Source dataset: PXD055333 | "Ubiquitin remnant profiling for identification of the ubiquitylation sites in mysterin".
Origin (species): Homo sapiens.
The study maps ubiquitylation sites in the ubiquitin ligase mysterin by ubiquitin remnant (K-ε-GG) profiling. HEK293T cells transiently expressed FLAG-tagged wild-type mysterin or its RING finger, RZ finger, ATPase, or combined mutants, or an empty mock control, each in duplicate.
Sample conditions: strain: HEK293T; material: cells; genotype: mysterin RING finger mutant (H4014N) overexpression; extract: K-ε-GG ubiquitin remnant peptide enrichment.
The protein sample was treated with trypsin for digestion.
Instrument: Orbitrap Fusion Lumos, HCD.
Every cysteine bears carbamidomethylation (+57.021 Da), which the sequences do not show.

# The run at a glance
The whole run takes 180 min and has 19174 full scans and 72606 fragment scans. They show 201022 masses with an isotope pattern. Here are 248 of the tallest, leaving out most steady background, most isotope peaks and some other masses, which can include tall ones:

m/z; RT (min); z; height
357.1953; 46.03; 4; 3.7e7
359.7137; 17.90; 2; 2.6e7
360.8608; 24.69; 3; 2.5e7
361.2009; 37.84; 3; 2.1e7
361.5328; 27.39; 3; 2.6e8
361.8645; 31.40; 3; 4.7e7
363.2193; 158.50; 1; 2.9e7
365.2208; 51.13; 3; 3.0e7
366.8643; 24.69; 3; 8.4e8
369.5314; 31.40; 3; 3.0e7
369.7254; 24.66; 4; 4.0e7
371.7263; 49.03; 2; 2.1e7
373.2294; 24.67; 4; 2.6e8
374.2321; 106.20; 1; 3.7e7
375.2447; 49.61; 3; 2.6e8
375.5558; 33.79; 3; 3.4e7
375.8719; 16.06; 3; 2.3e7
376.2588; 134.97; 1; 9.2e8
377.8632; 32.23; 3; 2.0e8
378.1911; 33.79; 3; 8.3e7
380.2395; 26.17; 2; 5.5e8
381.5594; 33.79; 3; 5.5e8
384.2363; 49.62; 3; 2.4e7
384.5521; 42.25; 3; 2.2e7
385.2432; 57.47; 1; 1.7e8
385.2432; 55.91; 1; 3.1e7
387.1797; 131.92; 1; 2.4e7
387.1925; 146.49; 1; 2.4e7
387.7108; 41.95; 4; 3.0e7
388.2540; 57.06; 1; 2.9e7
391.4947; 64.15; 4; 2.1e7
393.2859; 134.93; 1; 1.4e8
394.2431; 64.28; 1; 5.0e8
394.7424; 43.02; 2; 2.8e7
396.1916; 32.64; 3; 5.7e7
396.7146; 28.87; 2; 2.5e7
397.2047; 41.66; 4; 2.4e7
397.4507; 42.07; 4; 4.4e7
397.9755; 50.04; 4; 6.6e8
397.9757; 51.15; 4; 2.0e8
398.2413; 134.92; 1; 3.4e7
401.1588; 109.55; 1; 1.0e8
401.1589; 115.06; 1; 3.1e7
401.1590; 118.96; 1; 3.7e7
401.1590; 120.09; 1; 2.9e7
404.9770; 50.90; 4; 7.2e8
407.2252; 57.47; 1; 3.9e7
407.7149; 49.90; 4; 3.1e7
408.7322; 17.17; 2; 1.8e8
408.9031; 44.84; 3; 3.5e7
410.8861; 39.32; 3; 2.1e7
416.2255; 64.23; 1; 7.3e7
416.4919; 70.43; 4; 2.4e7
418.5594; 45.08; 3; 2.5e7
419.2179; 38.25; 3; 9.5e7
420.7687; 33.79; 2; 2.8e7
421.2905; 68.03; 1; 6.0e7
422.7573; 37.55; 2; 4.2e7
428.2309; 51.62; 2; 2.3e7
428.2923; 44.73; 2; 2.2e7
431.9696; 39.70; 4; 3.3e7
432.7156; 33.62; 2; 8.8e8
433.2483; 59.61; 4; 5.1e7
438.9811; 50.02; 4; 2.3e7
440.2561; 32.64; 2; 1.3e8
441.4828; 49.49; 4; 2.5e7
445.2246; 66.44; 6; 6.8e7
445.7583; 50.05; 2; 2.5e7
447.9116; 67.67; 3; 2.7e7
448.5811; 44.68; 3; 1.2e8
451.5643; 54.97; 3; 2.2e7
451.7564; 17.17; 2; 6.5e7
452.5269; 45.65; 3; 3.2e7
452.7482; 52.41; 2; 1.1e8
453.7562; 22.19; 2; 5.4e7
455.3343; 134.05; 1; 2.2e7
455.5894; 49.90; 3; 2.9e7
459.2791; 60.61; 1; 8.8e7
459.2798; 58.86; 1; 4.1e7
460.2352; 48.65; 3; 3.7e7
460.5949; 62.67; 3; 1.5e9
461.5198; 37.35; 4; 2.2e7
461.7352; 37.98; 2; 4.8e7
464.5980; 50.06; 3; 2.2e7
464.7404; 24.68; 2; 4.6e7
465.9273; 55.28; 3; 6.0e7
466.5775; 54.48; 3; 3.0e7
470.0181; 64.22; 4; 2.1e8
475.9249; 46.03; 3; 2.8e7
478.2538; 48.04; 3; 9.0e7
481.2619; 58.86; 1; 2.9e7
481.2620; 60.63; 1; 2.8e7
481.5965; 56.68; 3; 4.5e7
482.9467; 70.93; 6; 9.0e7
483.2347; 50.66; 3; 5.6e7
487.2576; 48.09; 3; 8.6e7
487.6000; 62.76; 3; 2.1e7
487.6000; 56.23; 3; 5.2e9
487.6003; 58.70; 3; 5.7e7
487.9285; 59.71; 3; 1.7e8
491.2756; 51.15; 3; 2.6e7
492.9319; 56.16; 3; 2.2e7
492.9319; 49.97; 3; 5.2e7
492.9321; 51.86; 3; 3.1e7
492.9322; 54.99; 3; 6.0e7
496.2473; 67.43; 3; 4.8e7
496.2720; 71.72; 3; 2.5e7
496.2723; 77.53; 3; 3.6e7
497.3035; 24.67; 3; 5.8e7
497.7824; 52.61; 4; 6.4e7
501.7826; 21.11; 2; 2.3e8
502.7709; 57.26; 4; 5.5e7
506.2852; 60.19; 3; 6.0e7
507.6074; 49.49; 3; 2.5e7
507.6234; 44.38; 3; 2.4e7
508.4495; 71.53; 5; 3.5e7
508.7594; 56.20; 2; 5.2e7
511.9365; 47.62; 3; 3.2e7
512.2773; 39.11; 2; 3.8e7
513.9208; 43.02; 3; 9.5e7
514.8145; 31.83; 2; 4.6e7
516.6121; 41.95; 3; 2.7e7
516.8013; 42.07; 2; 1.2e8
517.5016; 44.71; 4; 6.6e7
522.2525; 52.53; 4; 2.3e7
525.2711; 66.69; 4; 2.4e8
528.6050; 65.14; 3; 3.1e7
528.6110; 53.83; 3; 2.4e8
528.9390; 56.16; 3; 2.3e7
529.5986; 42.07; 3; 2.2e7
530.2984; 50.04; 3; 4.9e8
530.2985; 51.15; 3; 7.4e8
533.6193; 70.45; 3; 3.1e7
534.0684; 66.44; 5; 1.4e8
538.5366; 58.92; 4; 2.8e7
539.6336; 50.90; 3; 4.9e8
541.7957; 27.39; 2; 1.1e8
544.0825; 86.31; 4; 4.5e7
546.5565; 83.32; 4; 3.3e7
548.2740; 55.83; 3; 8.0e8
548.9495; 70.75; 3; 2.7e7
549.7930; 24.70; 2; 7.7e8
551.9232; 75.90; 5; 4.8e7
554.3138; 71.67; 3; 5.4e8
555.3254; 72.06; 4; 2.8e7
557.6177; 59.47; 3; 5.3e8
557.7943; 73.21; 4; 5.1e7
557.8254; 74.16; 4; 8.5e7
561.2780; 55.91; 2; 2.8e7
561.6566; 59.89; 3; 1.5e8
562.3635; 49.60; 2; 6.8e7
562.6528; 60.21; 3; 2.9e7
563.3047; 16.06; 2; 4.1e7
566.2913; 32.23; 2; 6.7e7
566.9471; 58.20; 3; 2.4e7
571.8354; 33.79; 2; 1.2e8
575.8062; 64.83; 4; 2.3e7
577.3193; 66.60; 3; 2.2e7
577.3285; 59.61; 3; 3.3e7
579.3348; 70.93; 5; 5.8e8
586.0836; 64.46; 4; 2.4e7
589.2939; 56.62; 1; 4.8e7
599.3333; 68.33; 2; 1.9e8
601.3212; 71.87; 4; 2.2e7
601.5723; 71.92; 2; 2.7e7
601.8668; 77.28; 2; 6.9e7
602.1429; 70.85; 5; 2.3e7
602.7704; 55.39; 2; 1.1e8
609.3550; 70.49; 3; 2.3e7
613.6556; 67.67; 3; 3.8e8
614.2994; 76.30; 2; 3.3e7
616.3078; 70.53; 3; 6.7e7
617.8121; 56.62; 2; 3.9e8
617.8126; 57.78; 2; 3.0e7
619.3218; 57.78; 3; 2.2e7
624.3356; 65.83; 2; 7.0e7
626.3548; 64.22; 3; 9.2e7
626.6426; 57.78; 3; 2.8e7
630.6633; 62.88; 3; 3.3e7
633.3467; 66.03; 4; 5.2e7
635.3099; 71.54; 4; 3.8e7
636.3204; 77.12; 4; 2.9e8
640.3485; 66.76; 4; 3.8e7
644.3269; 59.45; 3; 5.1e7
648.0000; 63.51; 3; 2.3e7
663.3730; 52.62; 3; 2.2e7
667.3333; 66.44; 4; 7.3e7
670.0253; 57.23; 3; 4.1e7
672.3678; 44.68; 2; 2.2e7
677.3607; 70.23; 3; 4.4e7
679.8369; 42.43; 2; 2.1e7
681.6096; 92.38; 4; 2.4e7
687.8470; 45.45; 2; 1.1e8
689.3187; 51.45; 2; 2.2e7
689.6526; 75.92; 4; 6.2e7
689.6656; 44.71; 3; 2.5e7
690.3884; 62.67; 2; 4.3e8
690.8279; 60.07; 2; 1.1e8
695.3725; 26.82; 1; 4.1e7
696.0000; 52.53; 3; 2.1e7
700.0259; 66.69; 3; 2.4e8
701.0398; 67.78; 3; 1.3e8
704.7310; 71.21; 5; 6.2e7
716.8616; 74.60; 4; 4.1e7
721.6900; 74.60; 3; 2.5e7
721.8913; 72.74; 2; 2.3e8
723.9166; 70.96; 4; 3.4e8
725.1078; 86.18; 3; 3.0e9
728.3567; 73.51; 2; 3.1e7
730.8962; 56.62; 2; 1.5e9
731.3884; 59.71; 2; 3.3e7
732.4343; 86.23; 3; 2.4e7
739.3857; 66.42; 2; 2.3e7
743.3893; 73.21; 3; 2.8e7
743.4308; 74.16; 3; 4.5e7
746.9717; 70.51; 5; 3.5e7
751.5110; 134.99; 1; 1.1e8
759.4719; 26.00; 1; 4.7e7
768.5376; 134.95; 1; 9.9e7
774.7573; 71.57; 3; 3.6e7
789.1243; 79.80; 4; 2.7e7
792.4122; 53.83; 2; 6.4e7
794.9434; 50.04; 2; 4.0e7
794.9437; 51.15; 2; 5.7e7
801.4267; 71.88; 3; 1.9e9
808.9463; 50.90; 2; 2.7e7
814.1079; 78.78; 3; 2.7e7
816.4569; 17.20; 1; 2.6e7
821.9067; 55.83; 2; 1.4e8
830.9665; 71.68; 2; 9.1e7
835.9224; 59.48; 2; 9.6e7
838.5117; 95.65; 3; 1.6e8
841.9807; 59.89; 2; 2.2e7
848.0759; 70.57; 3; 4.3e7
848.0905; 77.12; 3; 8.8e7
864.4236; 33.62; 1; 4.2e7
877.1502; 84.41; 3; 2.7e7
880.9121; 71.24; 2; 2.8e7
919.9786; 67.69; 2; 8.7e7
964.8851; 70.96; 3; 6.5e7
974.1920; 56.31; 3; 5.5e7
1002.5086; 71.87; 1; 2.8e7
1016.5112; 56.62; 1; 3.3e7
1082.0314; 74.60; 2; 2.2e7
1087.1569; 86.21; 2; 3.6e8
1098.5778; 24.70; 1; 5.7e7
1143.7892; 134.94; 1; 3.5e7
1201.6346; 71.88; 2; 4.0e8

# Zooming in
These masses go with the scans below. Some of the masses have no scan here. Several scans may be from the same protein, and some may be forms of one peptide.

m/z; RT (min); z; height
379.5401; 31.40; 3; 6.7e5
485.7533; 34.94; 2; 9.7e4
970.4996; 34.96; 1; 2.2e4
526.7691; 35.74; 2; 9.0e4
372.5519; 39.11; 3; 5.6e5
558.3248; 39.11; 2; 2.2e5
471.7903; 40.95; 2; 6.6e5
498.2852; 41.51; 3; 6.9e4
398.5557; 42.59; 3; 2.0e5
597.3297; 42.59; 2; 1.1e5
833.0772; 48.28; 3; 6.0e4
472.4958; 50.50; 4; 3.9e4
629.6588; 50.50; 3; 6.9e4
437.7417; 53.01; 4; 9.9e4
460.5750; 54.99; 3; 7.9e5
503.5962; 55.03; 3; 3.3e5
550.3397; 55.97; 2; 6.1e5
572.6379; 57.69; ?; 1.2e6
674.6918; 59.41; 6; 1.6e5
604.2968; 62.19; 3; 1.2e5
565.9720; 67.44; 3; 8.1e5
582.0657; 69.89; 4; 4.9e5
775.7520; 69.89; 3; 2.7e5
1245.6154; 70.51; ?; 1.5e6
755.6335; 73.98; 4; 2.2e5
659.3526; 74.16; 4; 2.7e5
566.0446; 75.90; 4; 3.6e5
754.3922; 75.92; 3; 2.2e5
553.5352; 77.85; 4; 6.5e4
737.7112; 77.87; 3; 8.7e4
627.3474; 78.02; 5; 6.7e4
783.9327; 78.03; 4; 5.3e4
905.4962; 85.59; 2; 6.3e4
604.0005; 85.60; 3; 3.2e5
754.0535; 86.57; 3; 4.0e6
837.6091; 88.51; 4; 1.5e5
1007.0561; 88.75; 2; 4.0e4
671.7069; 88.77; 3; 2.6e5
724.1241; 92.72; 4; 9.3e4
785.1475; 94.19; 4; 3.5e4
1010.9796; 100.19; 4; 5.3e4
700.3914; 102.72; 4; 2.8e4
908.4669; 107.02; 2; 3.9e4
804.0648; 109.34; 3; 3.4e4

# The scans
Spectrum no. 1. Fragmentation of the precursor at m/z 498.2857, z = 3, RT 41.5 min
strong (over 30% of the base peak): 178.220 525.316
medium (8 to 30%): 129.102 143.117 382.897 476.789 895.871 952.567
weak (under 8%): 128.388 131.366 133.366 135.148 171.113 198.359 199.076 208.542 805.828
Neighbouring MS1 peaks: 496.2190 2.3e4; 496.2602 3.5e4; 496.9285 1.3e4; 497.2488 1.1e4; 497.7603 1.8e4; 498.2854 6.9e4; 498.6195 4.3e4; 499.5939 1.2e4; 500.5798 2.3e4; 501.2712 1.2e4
Hits: {"AVLCPPPVK(+114.04)K(+114.04)R": "35%", "none of these": "65%"}
Protein: Ras-related C3 botulinum toxin substrate 1 (RAC1, P63000), if the peptide is right
Assigned peaks: 952.567 is y6; 476.789 is y6^2; 525.316 is y7^2; 171.113 is b2; 143.117 is a2

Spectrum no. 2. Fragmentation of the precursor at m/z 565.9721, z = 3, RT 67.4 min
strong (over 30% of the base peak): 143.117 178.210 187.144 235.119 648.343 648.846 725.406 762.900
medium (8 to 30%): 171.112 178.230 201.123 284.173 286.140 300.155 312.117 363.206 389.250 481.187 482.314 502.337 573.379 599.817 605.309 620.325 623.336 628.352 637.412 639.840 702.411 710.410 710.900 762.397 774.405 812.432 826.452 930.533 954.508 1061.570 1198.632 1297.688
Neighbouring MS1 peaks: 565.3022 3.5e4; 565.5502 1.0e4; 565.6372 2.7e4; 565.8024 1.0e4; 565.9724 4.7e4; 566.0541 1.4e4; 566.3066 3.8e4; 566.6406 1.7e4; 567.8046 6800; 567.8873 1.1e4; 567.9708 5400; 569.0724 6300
Hits: {"ADLESLLQTPGGK(+114.04)PR": "90%"}
Protein: Condensin-2 complex subunit G2 (NCAPG2, Q86XI2)
Assigned peaks: 628.352 is y5; 725.406 is y6; 363.206 is y6^2; 826.452 is y7; 954.508 is y8; 300.155 is b3

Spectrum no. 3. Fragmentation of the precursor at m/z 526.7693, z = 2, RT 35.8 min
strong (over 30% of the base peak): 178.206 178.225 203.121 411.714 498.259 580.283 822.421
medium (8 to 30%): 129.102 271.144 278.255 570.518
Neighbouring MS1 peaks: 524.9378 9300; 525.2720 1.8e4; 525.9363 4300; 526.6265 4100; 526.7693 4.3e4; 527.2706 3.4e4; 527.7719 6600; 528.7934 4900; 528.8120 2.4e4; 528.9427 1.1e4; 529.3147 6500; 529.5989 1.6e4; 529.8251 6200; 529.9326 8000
Hits: {"MVK(+114.04)GFSNR": "90%"}
Protein: DNA repair protein complementing XP-C cells (XPC, Q01831)
Assigned peaks: 580.283 is y5; 822.421 is y6; 411.714 is y6^2; 203.121 is a2

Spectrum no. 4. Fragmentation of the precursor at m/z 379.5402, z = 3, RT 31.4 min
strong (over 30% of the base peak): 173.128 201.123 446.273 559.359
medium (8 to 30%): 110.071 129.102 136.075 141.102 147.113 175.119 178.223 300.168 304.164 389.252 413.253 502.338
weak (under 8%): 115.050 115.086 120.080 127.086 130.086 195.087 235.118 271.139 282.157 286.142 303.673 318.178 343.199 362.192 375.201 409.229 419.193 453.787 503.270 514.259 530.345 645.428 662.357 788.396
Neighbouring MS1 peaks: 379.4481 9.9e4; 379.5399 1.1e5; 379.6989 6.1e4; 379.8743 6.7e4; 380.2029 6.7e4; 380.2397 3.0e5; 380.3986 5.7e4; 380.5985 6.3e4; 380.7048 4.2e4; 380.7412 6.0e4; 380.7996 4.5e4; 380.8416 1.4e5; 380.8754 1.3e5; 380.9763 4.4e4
Hits: unknown

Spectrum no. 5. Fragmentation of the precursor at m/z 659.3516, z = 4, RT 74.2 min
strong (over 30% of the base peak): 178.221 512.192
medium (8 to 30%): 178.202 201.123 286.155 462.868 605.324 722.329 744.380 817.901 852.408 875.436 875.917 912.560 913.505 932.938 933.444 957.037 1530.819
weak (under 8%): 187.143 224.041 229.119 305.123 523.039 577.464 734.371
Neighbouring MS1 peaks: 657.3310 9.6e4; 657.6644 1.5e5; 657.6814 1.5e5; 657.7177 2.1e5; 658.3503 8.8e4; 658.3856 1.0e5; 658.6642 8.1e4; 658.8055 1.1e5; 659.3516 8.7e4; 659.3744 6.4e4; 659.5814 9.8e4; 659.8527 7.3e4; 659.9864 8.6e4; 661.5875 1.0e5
Hits: {"HMDQPLPTAIGLYKNHPLYALK(+114.04)": "40%", "HMDQPLPTAIGLYK(+114.04)NHPLYALK": "20%", "none of these": "40%"}
Protein: DNA repair protein complementing XP-C cells (XPC, Q01831), if the peptide is right
Assigned peaks for the leading candidate: 957.037 is y16^2; 512.192 is b4; 305.123 is b5^2; 722.329 is b6

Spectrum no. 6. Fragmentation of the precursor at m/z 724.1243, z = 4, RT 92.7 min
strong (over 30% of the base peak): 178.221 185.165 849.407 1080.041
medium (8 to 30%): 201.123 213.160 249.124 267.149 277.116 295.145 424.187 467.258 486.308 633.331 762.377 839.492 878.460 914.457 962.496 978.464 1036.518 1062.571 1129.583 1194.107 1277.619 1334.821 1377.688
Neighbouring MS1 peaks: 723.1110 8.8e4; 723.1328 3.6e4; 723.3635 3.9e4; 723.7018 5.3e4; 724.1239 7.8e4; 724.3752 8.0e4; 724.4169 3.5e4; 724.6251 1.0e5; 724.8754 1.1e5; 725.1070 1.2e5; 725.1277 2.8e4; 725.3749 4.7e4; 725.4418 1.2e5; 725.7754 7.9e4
Hits: {"LVFFEVSPVSFHQVSEVLSEEK(+114.04)SR": "90%"}
Protein: Prolyl 3-hydroxylase OGFOD1 (OGFOD1, Q8N543)
Assigned peaks: 633.331 is y4; 762.377 is y5; 849.407 is y6; 962.496 is y7; 1277.619 is y10; 1036.518 is y17^2; 1080.041 is y18^2; 1129.583 is y19^2; 1194.107 is y20^2; 213.160 is b2; 185.165 is a2; 201.123 is internal-LS; 249.124 is internal-FE-28; 267.149 is internal-FF-28; 277.116 is internal-FE; 295.145 is internal-FF; 424.187 is internal-FFE

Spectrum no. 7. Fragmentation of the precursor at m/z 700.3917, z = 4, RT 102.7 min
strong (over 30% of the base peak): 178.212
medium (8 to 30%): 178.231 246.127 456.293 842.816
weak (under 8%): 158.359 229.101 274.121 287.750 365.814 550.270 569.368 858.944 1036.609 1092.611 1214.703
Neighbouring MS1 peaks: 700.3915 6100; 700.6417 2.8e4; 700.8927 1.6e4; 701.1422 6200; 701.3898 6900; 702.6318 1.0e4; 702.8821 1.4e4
Hits: {"CLPMILDNK(+114.04)LSHPLLEQLLPALR": "60%", "none of these": "40%"}
Protein: Condensin-2 complex subunit G2 (NCAPG2, Q86XI2), if the peptide is right
Assigned peaks: 456.293 is y4; 569.368 is y5; 1092.611 is y18^2; 1214.703 is y20^2; 274.121 is b2; 246.127 is a2

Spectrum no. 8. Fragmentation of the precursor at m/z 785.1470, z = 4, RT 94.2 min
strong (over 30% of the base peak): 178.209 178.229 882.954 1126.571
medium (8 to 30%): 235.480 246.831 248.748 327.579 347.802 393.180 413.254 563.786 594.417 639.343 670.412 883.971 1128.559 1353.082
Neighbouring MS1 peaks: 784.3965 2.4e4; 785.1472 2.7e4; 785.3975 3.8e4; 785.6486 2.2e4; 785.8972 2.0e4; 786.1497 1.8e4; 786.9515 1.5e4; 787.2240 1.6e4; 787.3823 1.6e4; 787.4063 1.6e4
Hits: {"LQSWEETWSLIPEK(+114.04)GLPEDDPDIVVK": "60%", "none of these": "40%"}
Protein: Pleckstrin homology domain-containing family H member 3 (PLEKHH3, Q7Z736), if the peptide is right
Assigned peaks: 670.412 is y6; 1126.571 is y10; 563.786 is y10^2; 882.954 is y15^2; 639.343 is internal-PEK(+114.04)GL

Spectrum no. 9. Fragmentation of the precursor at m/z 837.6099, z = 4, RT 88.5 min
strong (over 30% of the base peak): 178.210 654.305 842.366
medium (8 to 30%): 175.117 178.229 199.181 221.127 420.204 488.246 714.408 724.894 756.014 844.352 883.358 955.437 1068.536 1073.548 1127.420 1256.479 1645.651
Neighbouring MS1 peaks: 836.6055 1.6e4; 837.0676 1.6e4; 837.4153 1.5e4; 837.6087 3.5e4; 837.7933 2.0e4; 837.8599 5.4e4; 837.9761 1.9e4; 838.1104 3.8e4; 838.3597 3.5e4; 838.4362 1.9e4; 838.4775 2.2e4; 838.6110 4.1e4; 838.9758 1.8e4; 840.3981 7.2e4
Hits: {"GLGEHEMEEDEEDYESSAK(+114.04)LLGMSFMNR": "90%"}
Protein: Leucyl-cystinyl aminopeptidase (LNPEP, Q9UIQ6)
Assigned peaks: 175.117 is y1; 420.204 is y3; 654.305 is y5; 842.366 is y7; 955.437 is y8; 1068.536 is y9; 883.358 is b8; 1127.420 is b10; 1256.479 is b11; 488.246 is internal-SSAK(+114.04)

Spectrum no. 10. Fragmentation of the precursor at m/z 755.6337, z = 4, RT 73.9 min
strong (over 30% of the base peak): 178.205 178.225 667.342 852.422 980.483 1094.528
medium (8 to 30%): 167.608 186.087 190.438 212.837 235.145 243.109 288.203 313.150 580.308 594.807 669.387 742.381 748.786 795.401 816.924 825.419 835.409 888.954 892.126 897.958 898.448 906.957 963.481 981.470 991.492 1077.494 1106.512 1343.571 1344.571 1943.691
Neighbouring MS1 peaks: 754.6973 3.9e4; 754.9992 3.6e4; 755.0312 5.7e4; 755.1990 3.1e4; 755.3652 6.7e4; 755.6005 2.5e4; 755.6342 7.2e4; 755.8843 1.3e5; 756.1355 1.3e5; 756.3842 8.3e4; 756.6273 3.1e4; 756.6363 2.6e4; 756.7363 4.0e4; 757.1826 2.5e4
Hits: {"AATSPAVK(+114.04)LHDETLTYLNQGQSYEIR": "90%"}
Protein: Alpha-globin transcription factor CP2 (TFCP2, Q12800) (or a close relative)
Assigned peaks: 288.203 is y2; 580.308 is y4; 667.342 is y5; 795.401 is y6; 852.422 is y7; 980.483 is y8; 1094.528 is y9; 825.419 is b15^2; 906.957 is b16^2; 742.381 is b20^3; 1077.494 is y9-17; 313.150 is b4-18; 594.807 is b11-17^2; 816.924 is b15-17^2; 897.958 is b16-18^2; 898.448 is b16-17^2; 186.087 is internal-QG; 243.109 is internal-NQ

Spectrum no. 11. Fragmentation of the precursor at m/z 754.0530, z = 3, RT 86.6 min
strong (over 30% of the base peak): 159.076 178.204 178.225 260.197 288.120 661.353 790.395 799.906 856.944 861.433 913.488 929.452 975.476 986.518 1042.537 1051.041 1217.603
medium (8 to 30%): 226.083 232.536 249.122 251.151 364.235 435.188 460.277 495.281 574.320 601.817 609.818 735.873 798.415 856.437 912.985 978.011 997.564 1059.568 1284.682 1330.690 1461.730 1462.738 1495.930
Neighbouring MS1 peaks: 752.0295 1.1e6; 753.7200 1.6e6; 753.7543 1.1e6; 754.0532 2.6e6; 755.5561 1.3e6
Hits: no reliable match

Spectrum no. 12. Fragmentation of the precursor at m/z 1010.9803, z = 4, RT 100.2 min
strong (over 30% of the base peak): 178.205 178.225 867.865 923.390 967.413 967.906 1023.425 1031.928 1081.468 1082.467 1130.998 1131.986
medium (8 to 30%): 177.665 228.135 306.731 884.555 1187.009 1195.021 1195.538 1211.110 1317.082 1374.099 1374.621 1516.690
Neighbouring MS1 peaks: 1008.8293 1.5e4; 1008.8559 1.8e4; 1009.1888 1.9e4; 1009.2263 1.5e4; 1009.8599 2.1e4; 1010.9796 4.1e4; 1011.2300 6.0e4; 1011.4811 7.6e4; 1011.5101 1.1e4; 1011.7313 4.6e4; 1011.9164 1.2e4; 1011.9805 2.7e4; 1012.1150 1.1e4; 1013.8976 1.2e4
Hits: {"NLLTDVLLESPVDGWQVVEAQGEDNMETEHGSK(+114.04)MR": "60%", "none of these": "40%"}
Protein: Condensin-2 complex subunit G2 (NCAPG2, Q86XI2), if the peptide is right
Assigned peaks: 867.865 is y14^2; 967.413 is y16^2; 1031.928 is y17^2; 1081.468 is y18^2; 1130.998 is y19^2; 1195.021 is y20^2; 1374.099 is y23^2; 228.135 is b2; 923.390 is y15-17^2; 1023.425 is y17-17^2

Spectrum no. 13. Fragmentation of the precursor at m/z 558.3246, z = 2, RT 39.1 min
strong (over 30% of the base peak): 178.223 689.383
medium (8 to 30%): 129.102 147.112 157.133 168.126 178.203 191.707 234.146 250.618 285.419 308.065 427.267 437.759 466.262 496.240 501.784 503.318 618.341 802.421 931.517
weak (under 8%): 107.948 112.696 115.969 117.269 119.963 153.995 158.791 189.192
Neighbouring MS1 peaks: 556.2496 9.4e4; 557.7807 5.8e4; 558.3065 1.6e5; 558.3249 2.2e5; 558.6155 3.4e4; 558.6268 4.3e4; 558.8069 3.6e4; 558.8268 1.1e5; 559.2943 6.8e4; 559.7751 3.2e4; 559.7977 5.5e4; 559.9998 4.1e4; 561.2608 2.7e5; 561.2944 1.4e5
Hits: {"LAK(+114.04)ADGIVSK": "99%"}
Protein: Small ribosomal subunit protein eS21 (RPS21, P63220)
Assigned peaks: 147.112 is y1; 234.146 is y2; 503.318 is y5; 618.341 is y6; 689.383 is y7; 931.517 is y8; 466.262 is y8^2; 501.784 is y9^2; 427.267 is b3; 129.102 is y1-18; 157.133 is a2

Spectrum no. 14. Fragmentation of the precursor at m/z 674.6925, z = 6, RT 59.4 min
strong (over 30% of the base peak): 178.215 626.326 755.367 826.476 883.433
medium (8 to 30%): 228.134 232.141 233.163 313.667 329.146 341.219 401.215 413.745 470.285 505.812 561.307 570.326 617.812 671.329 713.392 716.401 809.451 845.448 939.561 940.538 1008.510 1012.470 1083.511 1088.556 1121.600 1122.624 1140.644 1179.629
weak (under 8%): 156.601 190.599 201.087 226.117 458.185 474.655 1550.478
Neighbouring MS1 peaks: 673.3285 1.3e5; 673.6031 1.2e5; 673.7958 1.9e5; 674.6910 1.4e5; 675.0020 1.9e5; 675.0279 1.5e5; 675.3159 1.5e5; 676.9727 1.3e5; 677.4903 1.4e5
Hits: no reliable match

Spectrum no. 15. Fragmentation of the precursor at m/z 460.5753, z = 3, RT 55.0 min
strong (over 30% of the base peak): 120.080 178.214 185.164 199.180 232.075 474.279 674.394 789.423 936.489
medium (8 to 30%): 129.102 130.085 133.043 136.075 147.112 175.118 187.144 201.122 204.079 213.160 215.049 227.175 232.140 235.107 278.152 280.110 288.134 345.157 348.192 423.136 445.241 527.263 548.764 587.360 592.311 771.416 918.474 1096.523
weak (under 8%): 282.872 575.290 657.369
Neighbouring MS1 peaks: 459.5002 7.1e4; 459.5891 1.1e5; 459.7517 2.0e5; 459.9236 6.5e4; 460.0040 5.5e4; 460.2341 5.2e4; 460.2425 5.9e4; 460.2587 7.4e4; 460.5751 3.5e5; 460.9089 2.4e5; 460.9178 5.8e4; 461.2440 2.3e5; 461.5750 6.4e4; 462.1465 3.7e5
Hits: {"VIACFDSLK(+114.04)GR": "99%"}
Protein: Muscleblind-like protein 1 (MBNL1, Q9NR56) (or a close relative)
Assigned peaks: 175.118 is y1; 232.140 is y2; 474.279 is y3; 587.360 is y4; 674.394 is y5; 789.423 is y6; 936.489 is y7; 1096.523 is y8; 548.764 is y8^2; 213.160 is b2; 657.369 is y5-17; 771.416 is y6-18; 918.474 is y7-18; 185.164 is a2; 201.122 is internal-SL; 204.079 is internal-AC-28; 232.075 is internal-AC; 345.157 is internal-IAC; 423.136 is internal-CFD; 120.080 is immonium F; 133.043 is immonium C(cam)

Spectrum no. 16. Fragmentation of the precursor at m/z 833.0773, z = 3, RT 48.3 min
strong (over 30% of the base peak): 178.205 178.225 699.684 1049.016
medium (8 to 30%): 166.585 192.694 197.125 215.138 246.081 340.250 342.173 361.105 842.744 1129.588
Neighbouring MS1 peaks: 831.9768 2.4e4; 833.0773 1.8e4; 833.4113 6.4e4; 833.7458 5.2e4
Hits: {"LTADPGGSSETSSQVLENHTK(+114.04)PK": "50%", "LTADPGGSSETSSQVLENHTKPK(+114.04)": "10%", "none of these": "40%"}
Protein: DNA repair protein complementing XP-C cells (XPC, Q01831), if the peptide is right
Assigned peaks for the leading candidate: 1049.016 is y19^2; 215.138 is b2; 197.125 is b2-18

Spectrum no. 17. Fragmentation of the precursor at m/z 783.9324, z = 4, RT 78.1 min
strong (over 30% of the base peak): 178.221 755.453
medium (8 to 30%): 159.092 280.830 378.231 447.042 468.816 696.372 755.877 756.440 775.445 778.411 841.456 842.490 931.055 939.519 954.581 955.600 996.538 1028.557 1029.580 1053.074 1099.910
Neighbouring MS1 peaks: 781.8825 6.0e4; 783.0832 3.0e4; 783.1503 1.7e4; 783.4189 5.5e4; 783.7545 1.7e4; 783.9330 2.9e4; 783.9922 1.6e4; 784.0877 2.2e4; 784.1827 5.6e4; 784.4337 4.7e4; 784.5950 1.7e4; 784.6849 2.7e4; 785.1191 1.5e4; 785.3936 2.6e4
Hits: {"EDPPRPTPRPPPSAALLAGALWSPGLAK(+114.04)R": "60%", "none of these": "40%"}
Protein: Pleckstrin homology domain-containing family H member 3 (PLEKHH3, Q7Z736), if the peptide is right
Assigned peaks: 755.453 is y6; 378.231 is y6^2; 842.490 is y7; 1028.557 is y8; 996.538 is b20^2; 1053.074 is b21^2; 775.445 is y14-17^2; 159.092 is immonium W

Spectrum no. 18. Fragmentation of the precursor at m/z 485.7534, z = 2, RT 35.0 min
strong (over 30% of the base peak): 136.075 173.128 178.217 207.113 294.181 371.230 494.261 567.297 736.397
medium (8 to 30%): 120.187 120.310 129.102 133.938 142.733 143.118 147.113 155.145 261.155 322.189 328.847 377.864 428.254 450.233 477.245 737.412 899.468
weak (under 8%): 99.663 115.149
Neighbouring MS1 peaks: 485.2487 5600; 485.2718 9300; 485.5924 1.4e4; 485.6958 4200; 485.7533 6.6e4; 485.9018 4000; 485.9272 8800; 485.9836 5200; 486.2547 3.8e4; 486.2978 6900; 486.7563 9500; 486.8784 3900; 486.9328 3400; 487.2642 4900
Hits: {"AYK(+114.04)AEFK": "99%"}
Protein: Annexin A11 (ANXA11, P50995)
Assigned peaks: 147.113 is y1; 294.181 is y2; 494.261 is y4; 736.397 is y5; 899.468 is y6; 450.233 is y6^2; 477.245 is b3; 129.102 is y1-18; 207.113 is a2; 136.075 is immonium Y

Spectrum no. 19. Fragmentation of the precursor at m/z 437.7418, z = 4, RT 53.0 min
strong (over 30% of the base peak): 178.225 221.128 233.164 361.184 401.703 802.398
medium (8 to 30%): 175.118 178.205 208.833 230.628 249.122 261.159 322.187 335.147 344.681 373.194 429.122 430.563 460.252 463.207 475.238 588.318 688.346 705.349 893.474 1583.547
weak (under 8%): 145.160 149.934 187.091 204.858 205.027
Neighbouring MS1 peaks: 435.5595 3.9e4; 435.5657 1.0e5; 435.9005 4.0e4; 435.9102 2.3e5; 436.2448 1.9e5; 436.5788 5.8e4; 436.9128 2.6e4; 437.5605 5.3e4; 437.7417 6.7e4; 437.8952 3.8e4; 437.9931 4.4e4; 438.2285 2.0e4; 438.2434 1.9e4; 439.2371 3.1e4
Hits: {"HSK(+114.04)LLAEPAGGLVGER": "90%"}
Protein: Inositol-tetrakisphosphate 1-kinase (ITPK1, Q13572)
Assigned peaks: 175.118 is y1; 361.184 is y3; 460.252 is y4; 230.628 is y4^2; 893.474 is b7; 588.318 is b11^2

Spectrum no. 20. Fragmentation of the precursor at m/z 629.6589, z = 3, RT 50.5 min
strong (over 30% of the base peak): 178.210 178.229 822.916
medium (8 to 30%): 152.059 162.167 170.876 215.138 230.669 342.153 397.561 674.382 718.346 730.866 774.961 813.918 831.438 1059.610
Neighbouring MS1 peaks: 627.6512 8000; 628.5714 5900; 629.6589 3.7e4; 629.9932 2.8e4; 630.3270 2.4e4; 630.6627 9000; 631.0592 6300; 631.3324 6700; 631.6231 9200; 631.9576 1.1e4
Hits: {"LEALK(+114.04)EGGGSLAEYHAK": "90%"}
Protein: Apolipoprotein A-I (APOA1, P15497, Bos taurus), a common contaminant
Assigned peaks: 718.346 is y6; 831.438 is y7; 730.866 is y13^2; 822.916 is y15^2; 813.918 is y15-18^2; 215.138 is a2

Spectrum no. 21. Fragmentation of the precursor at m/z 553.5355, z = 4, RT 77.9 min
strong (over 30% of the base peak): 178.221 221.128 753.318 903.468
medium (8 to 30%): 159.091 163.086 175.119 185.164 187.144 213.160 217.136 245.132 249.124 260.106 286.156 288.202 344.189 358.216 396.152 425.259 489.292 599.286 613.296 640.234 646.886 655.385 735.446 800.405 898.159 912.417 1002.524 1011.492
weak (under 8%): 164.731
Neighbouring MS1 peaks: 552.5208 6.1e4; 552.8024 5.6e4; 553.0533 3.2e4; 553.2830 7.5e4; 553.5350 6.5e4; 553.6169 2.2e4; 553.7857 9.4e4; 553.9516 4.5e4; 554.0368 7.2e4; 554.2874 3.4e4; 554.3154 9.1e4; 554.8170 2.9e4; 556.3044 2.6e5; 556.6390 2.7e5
Hits: {"DHADSNIVIMLVGNK(+114.04)SDLR": "90%"}
Protein: Ras-related protein Rab-11B (RAB11B, Q15907) (or a close relative)
Assigned peaks: 175.119 is y1; 288.202 is y2; 903.468 is y7; 1002.524 is y8; 640.234 is b6; 753.318 is b7; 358.216 is internal-IML

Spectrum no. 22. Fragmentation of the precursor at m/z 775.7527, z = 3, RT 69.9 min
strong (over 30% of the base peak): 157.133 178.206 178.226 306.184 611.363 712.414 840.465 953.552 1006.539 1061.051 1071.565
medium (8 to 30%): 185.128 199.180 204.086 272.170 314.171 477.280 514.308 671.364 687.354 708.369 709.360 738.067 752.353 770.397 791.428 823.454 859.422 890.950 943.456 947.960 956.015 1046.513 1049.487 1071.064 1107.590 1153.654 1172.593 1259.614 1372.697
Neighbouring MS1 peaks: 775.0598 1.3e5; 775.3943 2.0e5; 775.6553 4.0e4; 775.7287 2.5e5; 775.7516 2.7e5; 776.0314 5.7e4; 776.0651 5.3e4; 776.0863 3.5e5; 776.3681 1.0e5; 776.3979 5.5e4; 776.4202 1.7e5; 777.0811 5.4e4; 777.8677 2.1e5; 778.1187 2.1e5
Hits: {"ALETSK(+114.04)ADLESLLQTPGGKPR": "99%"}
Protein: Condensin-2 complex subunit G2 (NCAPG2, Q86XI2)
Assigned peaks: 272.170 is y2; 514.308 is y5; 611.363 is y6; 306.184 is y6^2; 712.414 is y7; 840.465 is y8; 953.552 is y9; 477.280 is y9^2; 1153.654 is y11; 791.428 is y15^2; 956.015 is y17^2; 1006.539 is y18^2; 671.364 is y18^3; 1071.064 is y19^2; 185.128 is b2; 314.171 is b3; 1172.593 is b10; 1259.614 is b11; 1372.697 is b12; 823.454 is y8-17; 157.133 is a2; 1071.565 is y19^2 M+1

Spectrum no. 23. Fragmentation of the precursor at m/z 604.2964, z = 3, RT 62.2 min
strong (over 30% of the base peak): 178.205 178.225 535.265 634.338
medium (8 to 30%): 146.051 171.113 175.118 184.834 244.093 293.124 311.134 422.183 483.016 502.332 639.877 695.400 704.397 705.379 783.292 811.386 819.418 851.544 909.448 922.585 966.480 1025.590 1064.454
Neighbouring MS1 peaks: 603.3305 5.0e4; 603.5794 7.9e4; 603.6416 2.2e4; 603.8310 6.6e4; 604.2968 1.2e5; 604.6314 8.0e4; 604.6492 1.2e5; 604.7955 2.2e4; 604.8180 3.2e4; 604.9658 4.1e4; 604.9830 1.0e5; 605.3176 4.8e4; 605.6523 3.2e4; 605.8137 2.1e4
Hits: {"LGTDESK(+114.04)FNAVLCSR": "99%"}
Protein: Annexin A11 (ANXA11, P50995)
Assigned peaks: 175.118 is y1; 422.183 is y3; 535.265 is y4; 634.338 is y5; 705.379 is y6; 819.418 is y7; 966.480 is y8; 171.113 is b2

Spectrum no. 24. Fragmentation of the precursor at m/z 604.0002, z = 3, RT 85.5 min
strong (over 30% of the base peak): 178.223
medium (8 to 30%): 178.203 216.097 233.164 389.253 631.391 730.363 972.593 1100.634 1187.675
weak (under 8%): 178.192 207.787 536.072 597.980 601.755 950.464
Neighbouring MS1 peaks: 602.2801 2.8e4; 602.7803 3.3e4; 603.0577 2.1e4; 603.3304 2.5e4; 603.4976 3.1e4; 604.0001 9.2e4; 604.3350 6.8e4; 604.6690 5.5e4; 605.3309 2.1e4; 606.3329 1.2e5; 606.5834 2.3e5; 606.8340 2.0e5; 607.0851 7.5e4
Hits: {"LFTNFSGADLLK(+114.04)LTR": "90%"}
Protein: Alpha-globin transcription factor CP2 (TFCP2, Q12800)
Assigned peaks: 389.253 is y3; 631.391 is y4; 972.593 is y7; 1100.634 is y9; 1187.675 is y10; 233.164 is a2; 216.097 is internal-SGA

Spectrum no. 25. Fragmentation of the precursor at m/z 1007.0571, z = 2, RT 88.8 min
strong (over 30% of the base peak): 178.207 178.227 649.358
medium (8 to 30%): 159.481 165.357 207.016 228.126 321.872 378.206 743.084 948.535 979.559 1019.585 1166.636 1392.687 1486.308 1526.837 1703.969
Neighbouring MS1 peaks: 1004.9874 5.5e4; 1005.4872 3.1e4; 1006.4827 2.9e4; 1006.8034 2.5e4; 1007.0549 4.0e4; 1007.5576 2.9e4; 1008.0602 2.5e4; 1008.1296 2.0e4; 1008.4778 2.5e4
Hits: {"LYTINK(+114.04)FASVLPEYLK": "90%"}
Protein: Condensin-2 complex subunit G2 (NCAPG2, Q86XI2)
Assigned peaks: 649.358 is y5; 948.535 is y8; 1019.585 is y9; 1166.636 is y10; 378.206 is b3

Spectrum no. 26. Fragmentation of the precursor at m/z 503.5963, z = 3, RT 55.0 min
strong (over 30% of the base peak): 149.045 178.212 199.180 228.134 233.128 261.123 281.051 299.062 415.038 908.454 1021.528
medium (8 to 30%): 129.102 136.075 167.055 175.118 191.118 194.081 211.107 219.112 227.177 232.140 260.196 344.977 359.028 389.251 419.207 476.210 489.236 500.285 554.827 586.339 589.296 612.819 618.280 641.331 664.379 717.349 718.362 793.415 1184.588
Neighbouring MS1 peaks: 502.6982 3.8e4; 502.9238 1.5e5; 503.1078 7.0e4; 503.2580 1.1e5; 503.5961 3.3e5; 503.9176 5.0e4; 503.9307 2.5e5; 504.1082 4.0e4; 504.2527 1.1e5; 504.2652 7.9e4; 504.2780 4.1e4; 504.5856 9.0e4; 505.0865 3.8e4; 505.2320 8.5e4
Hits: {"VQPYLDEFQK(+114.04)K": "95%"}
Protein: Apolipoprotein A-I (APOA1, P15497, Bos taurus), a common contaminant
Assigned peaks: 389.251 is y2; 664.379 is y4; 793.415 is y5; 908.454 is y6; 1021.528 is y7; 1184.588 is y8; 641.331 is y9^2; 228.134 is b2; 129.102 is y1-18; 500.285 is y3-17; 211.107 is b2-17; 489.236 is internal-PYLD; 618.280 is internal-PYLDE; 136.075 is immonium Y

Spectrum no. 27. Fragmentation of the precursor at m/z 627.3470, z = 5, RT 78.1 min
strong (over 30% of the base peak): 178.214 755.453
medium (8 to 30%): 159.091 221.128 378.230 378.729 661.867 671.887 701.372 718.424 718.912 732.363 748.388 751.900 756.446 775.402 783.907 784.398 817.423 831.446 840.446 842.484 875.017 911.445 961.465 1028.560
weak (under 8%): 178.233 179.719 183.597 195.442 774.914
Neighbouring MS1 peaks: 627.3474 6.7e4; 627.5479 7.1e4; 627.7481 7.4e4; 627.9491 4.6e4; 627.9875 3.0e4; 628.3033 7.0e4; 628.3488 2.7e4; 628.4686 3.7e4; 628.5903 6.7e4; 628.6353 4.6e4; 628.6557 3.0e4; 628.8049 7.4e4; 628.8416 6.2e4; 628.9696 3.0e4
Hits: {"EDPPRPTPRPPPSAALLAGALWSPGLAK(+114.04)R": "60%", "none of these": "40%"}
Protein: Pleckstrin homology domain-containing family H member 3 (PLEKHH3, Q7Z736), if the peptide is right
Assigned peaks: 755.453 is y6; 378.230 is y6^2; 842.484 is y7; 1028.560 is y8; 748.388 is b14^2; 783.907 is b15^2; 840.446 is b16^2; 661.867 is y12-18^2; 718.912 is y13-17^2; 831.446 is b16-18^2; 159.091 is immonium W

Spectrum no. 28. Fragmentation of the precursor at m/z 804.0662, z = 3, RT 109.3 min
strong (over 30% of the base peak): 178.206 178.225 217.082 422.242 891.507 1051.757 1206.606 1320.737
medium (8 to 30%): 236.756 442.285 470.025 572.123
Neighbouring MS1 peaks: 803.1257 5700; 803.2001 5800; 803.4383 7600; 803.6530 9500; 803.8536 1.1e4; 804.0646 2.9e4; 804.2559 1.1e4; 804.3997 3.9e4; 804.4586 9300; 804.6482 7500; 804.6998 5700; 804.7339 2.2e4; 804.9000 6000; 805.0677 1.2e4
Hits: {"TDSDEEVAMLLDTVQK(+114.04)VFQK": "60%", "none of these": "40%"}
Protein: Condensin-2 complex subunit G2 (NCAPG2, Q86XI2), if the peptide is right
Assigned peaks: 422.242 is y3; 891.507 is y6; 217.082 is b2

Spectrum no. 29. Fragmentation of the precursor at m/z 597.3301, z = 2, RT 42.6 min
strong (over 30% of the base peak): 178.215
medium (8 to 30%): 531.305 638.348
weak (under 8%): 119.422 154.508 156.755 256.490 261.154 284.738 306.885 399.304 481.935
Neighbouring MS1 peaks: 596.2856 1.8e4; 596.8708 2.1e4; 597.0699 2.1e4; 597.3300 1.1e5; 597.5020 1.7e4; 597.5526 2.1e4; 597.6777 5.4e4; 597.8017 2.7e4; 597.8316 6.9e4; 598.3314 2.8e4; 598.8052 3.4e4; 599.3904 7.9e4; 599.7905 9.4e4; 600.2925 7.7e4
Hits: {"EAK(+114.04)LYTINK": "85%", "none of these": "15%"}
Protein: Condensin-2 complex subunit G2 (NCAPG2, Q86XI2)
Assigned peaks: 261.154 is y2; 638.348 is y5

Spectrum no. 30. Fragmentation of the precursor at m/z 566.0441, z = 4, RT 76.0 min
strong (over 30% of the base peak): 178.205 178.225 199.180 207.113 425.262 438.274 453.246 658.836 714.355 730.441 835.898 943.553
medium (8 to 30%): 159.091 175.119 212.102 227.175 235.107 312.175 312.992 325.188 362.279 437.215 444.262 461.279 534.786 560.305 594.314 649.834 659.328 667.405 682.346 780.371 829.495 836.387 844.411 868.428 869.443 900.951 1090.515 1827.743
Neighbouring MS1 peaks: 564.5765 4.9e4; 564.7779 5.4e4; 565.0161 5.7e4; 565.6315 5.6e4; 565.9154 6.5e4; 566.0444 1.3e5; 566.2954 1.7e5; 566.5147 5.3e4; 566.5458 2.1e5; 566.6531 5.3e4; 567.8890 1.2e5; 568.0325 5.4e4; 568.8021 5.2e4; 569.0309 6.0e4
Hits: {"ILSFIQDQEEDYLK(+114.04)LHR": "99%"}
Protein: Condensin-2 complex subunit G2 (NCAPG2, Q86XI2)
Assigned peaks: 175.119 is y1; 312.175 is y2; 425.262 is y3; 667.405 is y4; 943.553 is y6; 594.314 is y8^2; 658.836 is y9^2; 780.371 is y11^2; 844.411 is y12^2; 900.951 is y13^2; 227.175 is b2; 461.279 is b4; 649.834 is y9-18^2; 714.355 is y10-17^2; 835.898 is y12-17^2; 199.180 is a2; 207.113 is internal-SF-28; 235.107 is internal-SF

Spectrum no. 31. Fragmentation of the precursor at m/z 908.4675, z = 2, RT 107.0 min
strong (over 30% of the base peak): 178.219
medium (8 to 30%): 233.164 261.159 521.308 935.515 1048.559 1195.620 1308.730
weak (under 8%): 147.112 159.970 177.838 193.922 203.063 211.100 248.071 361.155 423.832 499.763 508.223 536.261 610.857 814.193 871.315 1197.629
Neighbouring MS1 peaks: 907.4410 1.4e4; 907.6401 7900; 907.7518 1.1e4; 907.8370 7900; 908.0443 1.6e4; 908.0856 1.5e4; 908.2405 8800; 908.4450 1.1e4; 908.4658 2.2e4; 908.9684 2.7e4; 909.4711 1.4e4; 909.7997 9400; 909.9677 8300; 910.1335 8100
Hits: {"FLSCLFNWNINFIK": "90%"}
Protein: Condensin-2 complex subunit G2 (NCAPG2, Q86XI2)
Assigned peaks: 147.112 is y1; 521.308 is y4; 1048.559 is y8; 1195.620 is y9; 1308.730 is y10; 261.159 is b2; 508.223 is b4; 233.164 is a2; 361.155 is internal-LSC

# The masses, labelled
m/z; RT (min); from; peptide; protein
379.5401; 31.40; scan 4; no label; -
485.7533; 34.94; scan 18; AYK(+114.04)AEFK; ANXA11
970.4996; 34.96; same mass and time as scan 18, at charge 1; AYK(+114.04)AEFK; ANXA11
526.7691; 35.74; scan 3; MVK(+114.04)GFSNR; XPC
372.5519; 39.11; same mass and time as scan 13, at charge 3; LAK(+114.04)ADGIVSK; RPS21
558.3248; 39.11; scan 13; LAK(+114.04)ADGIVSK; RPS21
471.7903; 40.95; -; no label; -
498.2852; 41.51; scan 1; AVLCPPPVK(+114.04)K(+114.04)R (only a guess); RAC1, if the peptide is right
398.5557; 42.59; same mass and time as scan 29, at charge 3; EAK(+114.04)LYTINK; NCAPG2
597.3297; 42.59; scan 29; EAK(+114.04)LYTINK; NCAPG2
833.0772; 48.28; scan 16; LTADPGGSSETSSQVLENHTK(+114.04)PK (only a guess); XPC, if the peptide is right
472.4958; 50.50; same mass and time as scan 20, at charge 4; LEALK(+114.04)EGGGSLAEYHAK; APOA1 of Bos taurus, a contaminant
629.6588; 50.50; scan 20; LEALK(+114.04)EGGGSLAEYHAK; APOA1 of Bos taurus, a contaminant
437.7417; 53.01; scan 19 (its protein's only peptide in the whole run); HSK(+114.04)LLAEPAGGLVGER; ITPK1 (rests on one peptide)
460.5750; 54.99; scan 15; VIACFDSLK(+114.04)GR; MBNL1 (or a close relative)
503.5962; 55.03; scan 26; VQPYLDEFQK(+114.04)K; APOA1 of Bos taurus, a contaminant
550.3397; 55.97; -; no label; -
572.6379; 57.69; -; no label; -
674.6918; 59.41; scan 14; no label; -
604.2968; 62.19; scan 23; LGTDESK(+114.04)FNAVLCSR; ANXA11
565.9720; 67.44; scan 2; ADLESLLQTPGGK(+114.04)PR; NCAPG2
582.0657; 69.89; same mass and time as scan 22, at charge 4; ALETSK(+114.04)ADLESLLQTPGGKPR; NCAPG2
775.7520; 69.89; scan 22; ALETSK(+114.04)ADLESLLQTPGGKPR; NCAPG2
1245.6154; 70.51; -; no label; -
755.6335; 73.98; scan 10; AATSPAVK(+114.04)LHDETLTYLNQGQSYEIR; TFCP2 (or a close relative)
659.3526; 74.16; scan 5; HMDQPLPTAIGLYKNHPLYALK(+114.04) (only a guess); XPC, if the peptide is right
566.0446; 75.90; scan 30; ILSFIQDQEEDYLK(+114.04)LHR; NCAPG2
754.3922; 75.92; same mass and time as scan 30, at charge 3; ILSFIQDQEEDYLK(+114.04)LHR; NCAPG2
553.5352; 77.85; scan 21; DHADSNIVIMLVGNK(+114.04)SDLR; RAB11B (or a close relative)
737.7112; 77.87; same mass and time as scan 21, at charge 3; DHADSNIVIMLVGNK(+114.04)SDLR; RAB11B (or a close relative)
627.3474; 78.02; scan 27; EDPPRPTPRPPPSAALLAGALWSPGLAK(+114.04)R (uncertain); PLEKHH3, if the peptide is right
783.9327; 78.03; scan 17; EDPPRPTPRPPPSAALLAGALWSPGLAK(+114.04)R (uncertain); PLEKHH3, if the peptide is right
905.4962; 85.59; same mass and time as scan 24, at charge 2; LFTNFSGADLLK(+114.04)LTR; TFCP2
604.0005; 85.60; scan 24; LFTNFSGADLLK(+114.04)LTR; TFCP2
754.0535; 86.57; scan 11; no label; -
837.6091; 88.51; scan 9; GLGEHEMEEDEEDYESSAK(+114.04)LLGMSFMNR; LNPEP
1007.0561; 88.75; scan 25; LYTINK(+114.04)FASVLPEYLK; NCAPG2
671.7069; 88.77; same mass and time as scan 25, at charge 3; LYTINK(+114.04)FASVLPEYLK; NCAPG2
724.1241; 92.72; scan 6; LVFFEVSPVSFHQVSEVLSEEK(+114.04)SR; OGFOD1
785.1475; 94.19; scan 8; LQSWEETWSLIPEK(+114.04)GLPEDDPDIVVK (uncertain); PLEKHH3, if the peptide is right
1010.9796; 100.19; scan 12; NLLTDVLLESPVDGWQVVEAQGEDNMETEHGSK(+114.04)MR (uncertain); NCAPG2, if the peptide is right
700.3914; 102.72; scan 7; CLPMILDNK(+114.04)LSHPLLEQLLPALR (uncertain); NCAPG2, if the peptide is right
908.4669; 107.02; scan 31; FLSCLFNWNINFIK; NCAPG2
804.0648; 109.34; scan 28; TDSDEEVAMLLDTVQK(+114.04)VFQK (uncertain); NCAPG2, if the peptide is right

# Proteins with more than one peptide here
- Scans 2, 22, 25, 29, 30 and 31: 6 peptides of Condensin-2 complex subunit G2 (NCAPG2, Q86XI2). These scans cover residues 228-241, 642-660, 791-811 and 858-874 of its 1143 residues. Scans 7, 12 and 28 may belong here too.
- Scans 10 and 24: 2 peptides of Alpha-globin transcription factor CP2 (TFCP2, Q12800). These scans cover residues 73-98 and 348-362 of its 502 residues. 1 of the peptides could also come from a close relative.
- Scans 18 and 23: 2 peptides of Annexin A11 (ANXA11, P50995). These scans cover residues 313-319 and 372-386 of its 505 residues.
- Scans 20 and 26: 2 peptides of Apolipoprotein A-I (APOA1, P15497, Bos taurus), a common contaminant. These scans cover residues 120-130 and 201-217 of its 265 residues.